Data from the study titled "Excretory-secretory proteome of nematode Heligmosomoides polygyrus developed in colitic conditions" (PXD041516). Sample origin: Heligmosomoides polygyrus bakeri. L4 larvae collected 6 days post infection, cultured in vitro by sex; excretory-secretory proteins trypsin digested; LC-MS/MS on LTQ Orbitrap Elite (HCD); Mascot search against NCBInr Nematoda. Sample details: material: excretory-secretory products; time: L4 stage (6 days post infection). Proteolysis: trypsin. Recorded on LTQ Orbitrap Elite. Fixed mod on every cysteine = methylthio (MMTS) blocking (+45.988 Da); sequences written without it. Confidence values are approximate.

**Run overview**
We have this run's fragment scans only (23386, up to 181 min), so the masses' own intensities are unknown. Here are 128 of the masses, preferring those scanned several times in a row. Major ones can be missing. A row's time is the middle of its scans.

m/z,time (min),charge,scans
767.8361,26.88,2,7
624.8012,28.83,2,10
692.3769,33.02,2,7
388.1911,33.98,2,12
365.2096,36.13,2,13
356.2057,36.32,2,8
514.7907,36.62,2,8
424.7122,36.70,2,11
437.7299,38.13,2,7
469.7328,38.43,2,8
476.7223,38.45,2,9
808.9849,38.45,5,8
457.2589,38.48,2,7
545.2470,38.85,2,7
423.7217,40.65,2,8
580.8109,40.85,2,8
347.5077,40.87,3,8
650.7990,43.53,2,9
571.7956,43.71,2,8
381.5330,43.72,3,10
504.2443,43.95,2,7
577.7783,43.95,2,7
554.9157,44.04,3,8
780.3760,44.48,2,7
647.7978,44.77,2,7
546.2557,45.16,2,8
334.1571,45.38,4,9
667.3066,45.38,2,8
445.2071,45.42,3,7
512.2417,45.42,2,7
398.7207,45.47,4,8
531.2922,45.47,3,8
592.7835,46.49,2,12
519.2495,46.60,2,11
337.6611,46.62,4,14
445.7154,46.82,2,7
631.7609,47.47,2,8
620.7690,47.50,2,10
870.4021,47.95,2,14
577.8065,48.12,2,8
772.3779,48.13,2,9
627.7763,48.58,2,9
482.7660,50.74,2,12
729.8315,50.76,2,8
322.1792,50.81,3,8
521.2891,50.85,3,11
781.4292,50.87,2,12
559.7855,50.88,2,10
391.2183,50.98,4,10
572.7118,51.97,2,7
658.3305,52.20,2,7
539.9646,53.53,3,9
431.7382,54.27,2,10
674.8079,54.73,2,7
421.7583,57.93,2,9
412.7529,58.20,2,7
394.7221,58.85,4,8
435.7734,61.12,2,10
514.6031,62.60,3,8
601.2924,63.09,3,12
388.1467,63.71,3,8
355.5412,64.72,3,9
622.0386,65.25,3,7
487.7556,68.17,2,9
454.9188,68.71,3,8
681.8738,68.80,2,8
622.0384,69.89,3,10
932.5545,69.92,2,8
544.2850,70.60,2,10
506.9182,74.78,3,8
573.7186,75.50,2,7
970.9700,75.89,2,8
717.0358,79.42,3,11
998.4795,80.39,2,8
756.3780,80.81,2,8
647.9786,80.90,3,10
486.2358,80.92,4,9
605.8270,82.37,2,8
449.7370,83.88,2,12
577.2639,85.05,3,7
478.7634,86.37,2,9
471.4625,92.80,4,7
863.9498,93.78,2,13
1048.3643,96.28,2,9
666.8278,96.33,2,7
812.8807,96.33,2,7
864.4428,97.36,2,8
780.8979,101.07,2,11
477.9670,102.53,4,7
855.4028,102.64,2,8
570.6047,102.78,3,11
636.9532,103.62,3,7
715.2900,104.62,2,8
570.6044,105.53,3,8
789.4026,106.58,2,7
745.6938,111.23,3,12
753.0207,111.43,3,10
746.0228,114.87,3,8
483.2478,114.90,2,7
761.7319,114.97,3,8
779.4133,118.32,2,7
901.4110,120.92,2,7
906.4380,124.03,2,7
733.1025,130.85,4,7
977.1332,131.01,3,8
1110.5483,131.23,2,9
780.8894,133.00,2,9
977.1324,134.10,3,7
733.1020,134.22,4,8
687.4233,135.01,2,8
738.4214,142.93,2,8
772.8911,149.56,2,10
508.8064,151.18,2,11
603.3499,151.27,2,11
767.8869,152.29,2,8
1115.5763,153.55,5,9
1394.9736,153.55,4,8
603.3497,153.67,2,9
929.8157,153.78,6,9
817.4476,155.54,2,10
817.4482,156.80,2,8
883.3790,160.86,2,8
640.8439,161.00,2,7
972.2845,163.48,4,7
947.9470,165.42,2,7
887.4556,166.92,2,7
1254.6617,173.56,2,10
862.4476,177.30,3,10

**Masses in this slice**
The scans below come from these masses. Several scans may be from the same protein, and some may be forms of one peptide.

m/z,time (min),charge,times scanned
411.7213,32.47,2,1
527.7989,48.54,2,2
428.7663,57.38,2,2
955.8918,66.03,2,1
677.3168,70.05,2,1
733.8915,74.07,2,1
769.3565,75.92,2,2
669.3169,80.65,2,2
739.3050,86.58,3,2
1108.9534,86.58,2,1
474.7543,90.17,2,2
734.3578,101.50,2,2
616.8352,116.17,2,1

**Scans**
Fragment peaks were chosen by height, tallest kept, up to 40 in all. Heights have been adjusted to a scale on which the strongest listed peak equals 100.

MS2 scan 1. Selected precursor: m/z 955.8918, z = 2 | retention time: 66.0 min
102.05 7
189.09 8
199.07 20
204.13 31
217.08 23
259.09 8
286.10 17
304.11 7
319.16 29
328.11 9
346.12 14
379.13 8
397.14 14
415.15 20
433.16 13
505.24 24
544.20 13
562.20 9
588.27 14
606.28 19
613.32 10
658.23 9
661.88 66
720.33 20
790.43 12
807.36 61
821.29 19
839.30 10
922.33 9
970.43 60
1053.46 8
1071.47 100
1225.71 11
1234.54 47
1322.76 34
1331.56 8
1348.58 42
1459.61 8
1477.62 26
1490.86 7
Candidates: {"ESSEENYTYSNTWDGK via the M+1 peak": "very strong"}
From: Sushi domain-containing protein (HPBE_LOCUS4420, A0A183FDQ9)
Peak annotations: 102.05 (a1); 189.09 (a2); 199.07 (b2-H2O); 217.08 (b2); 259.09 (internal-EE); 286.10 (b3-H2O); 304.11 (b3); 319.16 (y3); 328.11 (internal-SEE-H2O); 346.12 (internal-SEE); 415.15 (b4-H2O); 433.16 (b4); 505.24 (y4); 562.20 (b5); 606.28 (y5); 658.23 (b6-H2O); 720.33 (y6); 807.36 (y7); 821.29 (b7-H2O); 839.30 (b7); 922.33 (b8-H2O); 970.43 (y8); 1053.46 (y9-H2O); 1071.47 (y9); 1234.54 (y10); 1331.56 (y11-NH3); 1348.58 (y11); 1459.61 (y12-H2O); 1477.62 (y12)

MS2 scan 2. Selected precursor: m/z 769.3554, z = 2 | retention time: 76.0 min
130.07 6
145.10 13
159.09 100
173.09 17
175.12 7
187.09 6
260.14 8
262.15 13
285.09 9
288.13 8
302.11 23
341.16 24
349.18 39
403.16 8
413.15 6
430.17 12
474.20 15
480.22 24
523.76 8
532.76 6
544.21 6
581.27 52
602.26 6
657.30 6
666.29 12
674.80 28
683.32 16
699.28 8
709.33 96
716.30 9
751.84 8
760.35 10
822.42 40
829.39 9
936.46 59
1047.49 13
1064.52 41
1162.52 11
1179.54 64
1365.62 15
Candidates: {"ATWDQNIQTMSSR": "very strong"}
From: Aspartate aminotransferase (HPBE_LOCUS6469, A0A183FI07)
Peak annotations: 145.10 (a2); 159.09 (imm(W)); 173.09 (b2); 175.12 (y1); 260.14 (internal-TW-CO); 262.15 (y2); 288.13 (internal-TW); 302.11 (internal-WD); 341.16 (b3-H2O); 349.18 (y3); 403.16 (internal-TWD); 430.17 (internal-WDQ); 474.20 (b4); 480.22 (y4); 523.76 (y9-H2O++); 532.76 (y9++); 544.21 (internal-WDQN); 581.27 (y5); 602.26 (b5); 674.80 (y11-NH3++); 683.32 (y11++); 699.28 (b6-NH3); 709.33 (y6); 716.30 (b6); 760.35 (precursor-H2O++); 822.42 (y7); 829.39 (b7); 936.46 (y8); 1047.49 (y9-NH3); 1064.52 (y9); 1162.52 (y10-NH3); 1179.54 (y10); 1365.62 (y11)

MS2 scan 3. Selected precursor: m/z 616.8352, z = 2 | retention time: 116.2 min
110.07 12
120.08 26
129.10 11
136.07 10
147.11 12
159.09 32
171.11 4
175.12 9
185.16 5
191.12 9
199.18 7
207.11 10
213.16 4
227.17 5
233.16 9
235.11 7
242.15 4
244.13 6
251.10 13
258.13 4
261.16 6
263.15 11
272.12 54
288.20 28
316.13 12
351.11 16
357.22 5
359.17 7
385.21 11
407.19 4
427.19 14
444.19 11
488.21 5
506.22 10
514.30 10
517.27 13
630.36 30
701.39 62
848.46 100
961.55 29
Candidates: {"GDVLFAINDLR": "very strong"}
From: SCP domain-containing protein (HPBE_LOCUS7372, A0A3P7XCT8)
Peak annotations: 120.08 (imm(F)); 175.12 (y1); 185.16 (internal-VL-CO); 213.16 (internal-VL); 233.16 (internal-LF-CO); 244.13 (a3); 261.16 (internal-LF); 272.12 (b3); 288.20 (y2); 357.22 (a4); 385.21 (b4); 517.27 (y4); 630.36 (y5); 701.39 (y6); 848.46 (y7); 961.55 (y8)

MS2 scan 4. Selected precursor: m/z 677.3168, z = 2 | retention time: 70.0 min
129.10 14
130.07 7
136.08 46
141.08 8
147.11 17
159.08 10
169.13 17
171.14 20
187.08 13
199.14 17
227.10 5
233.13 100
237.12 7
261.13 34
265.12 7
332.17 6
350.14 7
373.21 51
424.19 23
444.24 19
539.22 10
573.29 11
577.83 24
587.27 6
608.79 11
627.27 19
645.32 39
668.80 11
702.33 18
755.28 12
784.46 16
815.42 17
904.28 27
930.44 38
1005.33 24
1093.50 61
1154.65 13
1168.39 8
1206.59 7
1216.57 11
Candidates: {"M[+15.9949]LYDLEEAPEK": "very strong"}
From: Aspartate aminotransferase (HPBE_LOCUS6469, A0A183FI07)
Peak annotations: 136.08 (imm(Y)); 147.11 (y1); 227.10 (internal-PE); 233.13 (a2); 261.13 (b2); 373.21 (y3); 424.19 (b3); 444.24 (y4); 539.22 (b4); 573.29 (y5); 645.32 (precursor-CH4SO++); 668.80 (precursor-NH3++); 702.33 (y6); 815.42 (y7); 930.44 (y8); 1093.50 (y9); 1206.59 (y10)

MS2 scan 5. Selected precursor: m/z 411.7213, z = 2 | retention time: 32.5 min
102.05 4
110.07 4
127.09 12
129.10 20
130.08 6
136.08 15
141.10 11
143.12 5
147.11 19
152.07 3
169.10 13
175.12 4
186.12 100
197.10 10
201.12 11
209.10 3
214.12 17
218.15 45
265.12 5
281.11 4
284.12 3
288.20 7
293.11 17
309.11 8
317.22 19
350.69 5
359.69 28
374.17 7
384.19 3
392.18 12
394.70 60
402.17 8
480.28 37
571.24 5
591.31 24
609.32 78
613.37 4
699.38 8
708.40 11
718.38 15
Candidates: {"NVEYVAK": "very strong"}
From: Aspartate aminotransferase (HPBE_LOCUS6469, A0A183FI07)
Peak annotations: 102.05 (imm(E)); 129.10 (y1-H2O); 136.08 (imm(Y)); 147.11 (y1); 186.12 (a2); 201.12 (y2-NH3); 214.12 (b2); 218.15 (y2); 265.12 (internal-EY-CO); 293.11 (internal-EY); 317.22 (y3); 374.17 (internal-VEY-H2O); 392.18 (internal-VEY); 480.28 (y4); 591.31 (y5-H2O); 609.32 (y5); 708.40 (y6)

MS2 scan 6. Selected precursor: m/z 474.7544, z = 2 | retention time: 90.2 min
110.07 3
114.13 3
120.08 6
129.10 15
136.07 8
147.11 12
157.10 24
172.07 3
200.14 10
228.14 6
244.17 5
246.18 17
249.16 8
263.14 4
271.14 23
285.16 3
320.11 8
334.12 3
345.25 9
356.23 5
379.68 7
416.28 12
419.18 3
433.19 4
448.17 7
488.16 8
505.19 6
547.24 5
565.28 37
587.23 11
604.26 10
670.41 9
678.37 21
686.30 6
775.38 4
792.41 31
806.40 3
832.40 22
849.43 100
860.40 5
Candidates: {"VGNLCAVVK": "very strong"}
From: Aspartate aminotransferase (HPBE_LOCUS6469, A0A183FI07)
Peak annotations: 129.10 (a2); 147.11 (y1); 157.10 (b2); 172.07 (internal-GN); 246.18 (y2); 271.14 (b3); 285.16 (internal-GNL); 320.11 (internal-CAV); 334.12 (internal-LCA); 345.25 (y3); 416.28 (y4); 419.18 (internal-CAVV); 448.17 (internal-NLCA); 565.28 (y5); 587.23 (b6-NH3); 604.26 (b6); 678.37 (y6); 686.30 (b7-NH3); 775.38 (y7-NH3); 792.41 (y7); 832.40 (y8-NH3); 849.43 (y8)

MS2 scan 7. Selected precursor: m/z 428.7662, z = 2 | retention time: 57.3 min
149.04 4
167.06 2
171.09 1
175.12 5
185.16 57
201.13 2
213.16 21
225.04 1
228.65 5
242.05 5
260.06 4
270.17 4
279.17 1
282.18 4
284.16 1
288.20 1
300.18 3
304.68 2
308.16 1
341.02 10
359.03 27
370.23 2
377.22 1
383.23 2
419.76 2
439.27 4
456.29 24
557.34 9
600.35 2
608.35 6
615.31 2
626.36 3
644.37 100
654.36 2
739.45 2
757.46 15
Candidates: {"VLSTPALR": "very strong"}
From: Aspartate aminotransferase (HPBE_LOCUS6469, A0A183FI07)
Peak annotations: 175.12 (y1); 185.16 (a2); 213.16 (b2); 228.65 (y4++); 270.17 (y5-H2O++); 279.17 (y5++); 282.18 (b3-H2O); 370.23 (y7-H2O++); 383.23 (b4-H2O); 419.76 (precursor-H2O++); 439.27 (y4-NH3); 456.29 (y4); 557.34 (y5); 626.36 (y6-H2O); 644.37 (y6); 739.45 (y7-H2O); 757.46 (y7)

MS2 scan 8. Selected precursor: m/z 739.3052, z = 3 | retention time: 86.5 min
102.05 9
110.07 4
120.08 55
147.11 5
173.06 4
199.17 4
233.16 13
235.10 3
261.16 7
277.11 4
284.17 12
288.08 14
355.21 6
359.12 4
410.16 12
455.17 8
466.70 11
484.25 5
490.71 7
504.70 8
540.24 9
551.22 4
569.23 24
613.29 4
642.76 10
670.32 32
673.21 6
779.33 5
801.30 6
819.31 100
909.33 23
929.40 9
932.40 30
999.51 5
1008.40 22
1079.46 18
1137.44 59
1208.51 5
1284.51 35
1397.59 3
Candidates: {"DGDAPHNSDVEFICGEEAHK": "very strong"}
From: Sushi domain-containing protein (HPBE_LOCUS4420, A0A183FDQ9)
Peak annotations: 102.05 (imm(E)); 110.07 (imm(H)); 120.08 (imm(F)); 147.11 (y1); 173.06 (b2); 233.16 (internal-FI-CO); 261.16 (internal-FI); 284.17 (y2); 288.08 (b3); 355.21 (y3); 359.12 (b4); 410.16 (y7++); 455.17 (b9++); 466.70 (y8++); 484.25 (y4); 504.70 (b10++); 540.24 (y9++); 551.22 (internal-PHNSD); 569.23 (b11++); 613.29 (y5); 642.76 (b12++); 670.32 (y6); 801.30 (y7-H2O); 819.31 (y7); 909.33 (b9); 929.40 (y16++); 932.40 (y8); 1008.40 (b10); 1079.46 (y9); 1137.44 (b11); 1208.51 (y10); 1284.51 (b12); 1397.59 (b13)

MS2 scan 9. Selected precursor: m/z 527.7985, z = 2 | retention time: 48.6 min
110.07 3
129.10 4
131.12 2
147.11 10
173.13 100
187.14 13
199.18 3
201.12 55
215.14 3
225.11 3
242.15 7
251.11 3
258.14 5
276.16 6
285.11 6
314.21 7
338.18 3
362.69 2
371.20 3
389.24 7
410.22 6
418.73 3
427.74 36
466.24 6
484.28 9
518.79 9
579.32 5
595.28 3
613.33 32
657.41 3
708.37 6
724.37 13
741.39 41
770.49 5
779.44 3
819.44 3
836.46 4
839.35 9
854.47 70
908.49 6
Candidates: {"SLLQSHLEK": "very strong"}
From: Aspartate aminotransferase (HPBE_LOCUS6469, A0A183FI07)
Peak annotations: 110.07 (imm(H)); 129.10 (y1-H2O); 147.11 (y1); 173.13 (a2); 201.12 (b2); 242.15 (internal-LQ); 258.14 (y2-H2O); 276.16 (y2); 314.21 (b3); 338.18 (internal-SHL); 362.69 (y6-NH3++); 371.20 (y6++); 389.24 (y3); 418.73 (y7-H2O++); 427.74 (y7++); 466.24 (internal-LQSH); 484.28 (y8++); 518.79 (precursor-H2O++); 613.33 (y5); 724.37 (y6-NH3); 741.39 (y6); 779.44 (b7); 836.46 (y7-H2O); 854.47 (y7); 908.49 (b8)

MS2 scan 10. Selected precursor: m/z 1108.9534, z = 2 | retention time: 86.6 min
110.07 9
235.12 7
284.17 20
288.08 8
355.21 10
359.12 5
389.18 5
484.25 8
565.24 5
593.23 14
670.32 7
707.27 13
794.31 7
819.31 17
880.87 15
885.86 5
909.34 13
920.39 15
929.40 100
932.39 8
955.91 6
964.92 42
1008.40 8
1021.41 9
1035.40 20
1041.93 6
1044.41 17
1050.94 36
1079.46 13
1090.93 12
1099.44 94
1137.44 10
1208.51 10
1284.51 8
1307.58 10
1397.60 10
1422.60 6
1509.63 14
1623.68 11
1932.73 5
Candidates: {"DGDAPHNSDVEFICGEEAHK via the M+1 peak": "very strong"}
From: Sushi domain-containing protein (HPBE_LOCUS4420, A0A183FDQ9)
Peak annotations: 110.07 (imm(H)); 284.17 (y2); 288.08 (b3); 355.21 (y3); 359.12 (b4); 484.25 (y4); 565.24 (a6); 593.23 (b6); 670.32 (y6); 707.27 (b7); 794.31 (b8); 819.31 (y7); 880.87 (y15++); 909.34 (b9); 920.39 (y16-H2O++); 929.40 (y16++); 932.39 (y8); 955.91 (y17-H2O++); 964.92 (y17++); 1008.40 (b10); 1035.40 (b19++); 1041.93 (y19-H2O++); 1050.94 (y19++); 1079.46 (y9); 1099.44 (precursor-H2O++); 1137.44 (b11); 1208.51 (y10); 1284.51 (b12); 1307.58 (y11); 1397.60 (b13); 1422.60 (y12); 1509.63 (y13); 1623.68 (y14); 1932.73 (b18)

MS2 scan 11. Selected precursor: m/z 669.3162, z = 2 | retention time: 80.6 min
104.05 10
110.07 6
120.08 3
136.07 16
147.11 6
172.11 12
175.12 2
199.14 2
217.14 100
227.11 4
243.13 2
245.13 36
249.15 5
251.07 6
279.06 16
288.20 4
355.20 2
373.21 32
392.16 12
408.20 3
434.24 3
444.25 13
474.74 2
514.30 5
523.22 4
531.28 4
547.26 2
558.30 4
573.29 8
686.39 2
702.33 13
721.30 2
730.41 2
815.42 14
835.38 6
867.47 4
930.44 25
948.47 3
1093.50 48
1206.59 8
Against scan 4, this peptide measures about 16.00 Da lighter. The peaks in common include that scan's y3, y4, y5, y6, y7, y8, y9 and y10. Shifted by that mass: scan 4's b2 to 245.13, b3 to 408.20, b4 to 523.22.
Candidates: {"MLYDLEEAPEK": "very strong"}
From: Aspartate aminotransferase (HPBE_LOCUS6469, A0A183FI07)
Peak annotations: 104.05 (imm(M)); 136.07 (imm(Y)); 147.11 (y1); 217.14 (a2); 243.13 (internal-LE); 245.13 (b2); 355.20 (y3-H2O); 373.21 (y3); 408.20 (b3); 444.25 (y4); 523.22 (b4); 547.26 (y9++); 573.29 (y5); 702.33 (y6); 815.42 (y7); 930.44 (y8); 1093.50 (y9); 1206.59 (y10)

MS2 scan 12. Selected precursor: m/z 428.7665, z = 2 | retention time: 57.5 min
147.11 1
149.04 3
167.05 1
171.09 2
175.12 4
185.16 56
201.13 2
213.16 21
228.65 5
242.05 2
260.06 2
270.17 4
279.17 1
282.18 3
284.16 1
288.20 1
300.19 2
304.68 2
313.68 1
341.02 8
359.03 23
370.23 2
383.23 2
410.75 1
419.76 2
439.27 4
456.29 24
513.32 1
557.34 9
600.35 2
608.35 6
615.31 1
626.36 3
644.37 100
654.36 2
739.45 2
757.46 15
The same precursor as scan 7 and at about the same time. Shared peaks include that scan's b2, y1, y4, y4++, y5, y5++, y6 and y7.
Candidates: {"VLSTPALR": "very strong"}
From: Aspartate aminotransferase (HPBE_LOCUS6469, A0A183FI07)
Peak annotations: 175.12 (y1); 185.16 (a2); 213.16 (b2); 228.65 (y4++); 270.17 (y5-H2O++); 279.17 (y5++); 282.18 (b3-H2O); 288.20 (y2); 300.19 (b3); 313.68 (y6-H2O++); 370.23 (y7-H2O++); 383.23 (b4-H2O); 419.76 (precursor-H2O++); 439.27 (y4-NH3); 456.29 (y4); 557.34 (y5); 626.36 (y6-H2O); 644.37 (y6); 739.45 (y7-H2O); 757.46 (y7)

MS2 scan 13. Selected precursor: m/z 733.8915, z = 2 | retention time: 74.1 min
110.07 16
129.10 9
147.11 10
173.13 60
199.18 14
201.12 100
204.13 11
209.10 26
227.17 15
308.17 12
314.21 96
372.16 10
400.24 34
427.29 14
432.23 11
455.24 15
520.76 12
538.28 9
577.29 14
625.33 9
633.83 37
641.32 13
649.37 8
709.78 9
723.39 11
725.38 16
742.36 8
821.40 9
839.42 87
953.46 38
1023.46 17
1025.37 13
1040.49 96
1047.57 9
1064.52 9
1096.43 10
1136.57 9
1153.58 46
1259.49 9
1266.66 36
Candidates: {"TVLLSNPTWGNHK": "very strong"}
From: Aspartate aminotransferase (HPBE_LOCUS6469, A0A183FI07)
Peak annotations: 129.10 (y1-H2O); 147.11 (y1); 173.13 (a2); 201.12 (b2); 314.21 (b3); 455.24 (y4); 577.29 (y10++); 625.33 (y11-NH3++); 633.83 (y11++); 641.32 (y5); 725.38 (precursor-NH3++); 742.36 (y6); 821.40 (y7-H2O); 839.42 (y7); 953.46 (y8); 1023.46 (y9-NH3); 1040.49 (y9); 1153.58 (y10); 1266.66 (y11)

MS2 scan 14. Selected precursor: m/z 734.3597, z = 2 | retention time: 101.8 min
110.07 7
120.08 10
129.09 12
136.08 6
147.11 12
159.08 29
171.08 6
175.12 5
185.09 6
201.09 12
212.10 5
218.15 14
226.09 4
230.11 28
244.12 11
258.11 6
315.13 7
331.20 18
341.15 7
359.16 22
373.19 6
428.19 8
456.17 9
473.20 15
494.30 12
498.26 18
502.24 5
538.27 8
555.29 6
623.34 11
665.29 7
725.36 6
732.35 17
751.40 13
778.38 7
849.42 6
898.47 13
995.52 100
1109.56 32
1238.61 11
Candidates: {"TGAENPFQEYLAK": "very strong"}
From: Reticulon-like protein (HPBE_LOCUS6342, A0A183FHR2)
Peak annotations: 120.08 (imm(F)); 136.08 (imm(Y)); 147.11 (y1); 159.08 (b2); 212.10 (b3-H2O); 218.15 (y2); 230.11 (b3); 258.11 (internal-QE); 315.13 (internal-AEN); 341.15 (b4-H2O); 359.16 (b4); 373.19 (internal-PFQ); 456.17 (b5-NH3); 473.20 (b5); 494.30 (y4); 498.26 (y8++); 555.29 (y9++); 623.34 (y5); 665.29 (internal-PFQEY); 725.36 (precursor-H2O++); 751.40 (y6); 778.38 (internal-PFQEYL); 898.47 (y7); 995.52 (y8); 1109.56 (y9); 1238.61 (y10)

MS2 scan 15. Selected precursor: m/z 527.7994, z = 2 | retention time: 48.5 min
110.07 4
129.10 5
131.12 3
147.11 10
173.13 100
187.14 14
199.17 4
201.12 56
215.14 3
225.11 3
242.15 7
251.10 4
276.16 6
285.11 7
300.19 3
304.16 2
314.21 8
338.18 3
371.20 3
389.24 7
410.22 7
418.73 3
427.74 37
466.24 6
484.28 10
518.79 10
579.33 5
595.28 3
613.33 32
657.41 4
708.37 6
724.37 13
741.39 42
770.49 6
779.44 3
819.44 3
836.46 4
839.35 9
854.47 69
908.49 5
Same precursor as scan 9 and at about the same time. Recurring here: scan 9's y2, y3, y5, y6, y6++, y7, y7++ and y8++.
Candidates: {"SLLQSHLEK": "very strong"}
From: Aspartate aminotransferase (HPBE_LOCUS6469, A0A183FI07)
Peak annotations: 110.07 (imm(H)); 129.10 (y1-H2O); 147.11 (y1); 173.13 (a2); 201.12 (b2); 242.15 (internal-LQ); 276.16 (y2); 314.21 (b3); 338.18 (internal-SHL); 371.20 (y6++); 389.24 (y3); 418.73 (y7-H2O++); 427.74 (y7++); 466.24 (internal-LQSH); 484.28 (y8++); 518.79 (precursor-H2O++); 613.33 (y5); 724.37 (y6-NH3); 741.39 (y6); 779.44 (b7); 836.46 (y7-H2O); 854.47 (y7); 908.49 (b8)

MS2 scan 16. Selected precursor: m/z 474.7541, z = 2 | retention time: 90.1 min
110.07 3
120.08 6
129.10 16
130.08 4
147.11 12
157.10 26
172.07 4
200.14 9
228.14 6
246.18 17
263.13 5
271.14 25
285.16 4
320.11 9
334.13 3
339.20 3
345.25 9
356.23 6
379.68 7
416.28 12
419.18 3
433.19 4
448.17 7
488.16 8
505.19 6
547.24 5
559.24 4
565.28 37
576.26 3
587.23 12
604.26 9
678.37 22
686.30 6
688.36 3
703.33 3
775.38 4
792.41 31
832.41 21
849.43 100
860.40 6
Same precursor as scan 6 and at about the same time. The peaks in common include that scan's y1, y2, y3, y4, y5, y6, y7 and y8.
Candidates: {"VGNLCAVVK": "very strong"}
From: Aspartate aminotransferase (HPBE_LOCUS6469, A0A183FI07)
Peak annotations: 129.10 (a2); 147.11 (y1); 157.10 (b2); 246.18 (y2); 271.14 (b3); 285.16 (internal-GNL); 320.11 (internal-CAV); 334.13 (internal-LCA); 345.25 (y3); 416.28 (y4); 419.18 (internal-CAVV); 448.17 (internal-NLCA); 565.28 (y5); 576.26 (a6); 587.23 (b6-NH3); 604.26 (b6); 678.37 (y6); 686.30 (b7-NH3); 703.33 (b7); 775.38 (y7-NH3); 792.41 (y7); 832.41 (y8-NH3); 849.43 (y8)

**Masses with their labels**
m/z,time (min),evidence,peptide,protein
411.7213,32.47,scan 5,NVEYVAK,Aspartate aminotransferase (A0A183FI07)
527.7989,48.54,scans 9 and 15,SLLQSHLEK,Aspartate aminotransferase (A0A183FI07)
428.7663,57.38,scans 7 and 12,VLSTPALR,Aspartate aminotransferase (A0A183FI07)
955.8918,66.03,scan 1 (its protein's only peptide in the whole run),ESSEENYTYSNTWDGK via the M+1 peak,Sushi domain-containing protein (A0A183FDQ9) (rests on one peptide)
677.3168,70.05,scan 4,M[+15.9949]LYDLEEAPEK,Aspartate aminotransferase (A0A183FI07)
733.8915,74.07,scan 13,TVLLSNPTWGNHK,Aspartate aminotransferase (A0A183FI07)
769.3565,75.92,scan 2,ATWDQNIQTMSSR,Aspartate aminotransferase (A0A183FI07)
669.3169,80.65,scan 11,MLYDLEEAPEK,Aspartate aminotransferase (A0A183FI07)
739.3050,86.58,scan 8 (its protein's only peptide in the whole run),DGDAPHNSDVEFICGEEAHK,Sushi domain-containing protein (A0A183FDQ9) (rests on one peptide)
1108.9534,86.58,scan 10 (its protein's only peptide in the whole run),DGDAPHNSDVEFICGEEAHK via the M+1 peak,Sushi domain-containing protein (A0A183FDQ9) (rests on one peptide)
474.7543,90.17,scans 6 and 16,VGNLCAVVK,Aspartate aminotransferase (A0A183FI07)
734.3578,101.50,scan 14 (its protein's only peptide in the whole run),TGAENPFQEYLAK,Reticulon-like protein (A0A183FHR2) (rests on one peptide)
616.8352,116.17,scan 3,GDVLFAINDLR,SCP domain-containing protein (A0A3P7XCT8)

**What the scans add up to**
- Scans 1, 8 and 10: 2 peptides of Sushi domain-containing protein (HPBE_LOCUS4420, A0A183FDQ9). These scans cover residues 45-60 and 122-141 of its 203 residues.
- Scans 2, 4, 5, 6, 7, 9, 11, 12, 13, 15 and 16: 7 peptides of Aspartate aminotransferase (HPBE_LOCUS6469, A0A183FI07). These scans cover residues 125-137, 166-176, 260-268, 302-322, 328-336 and 389-395 of its 408 residues.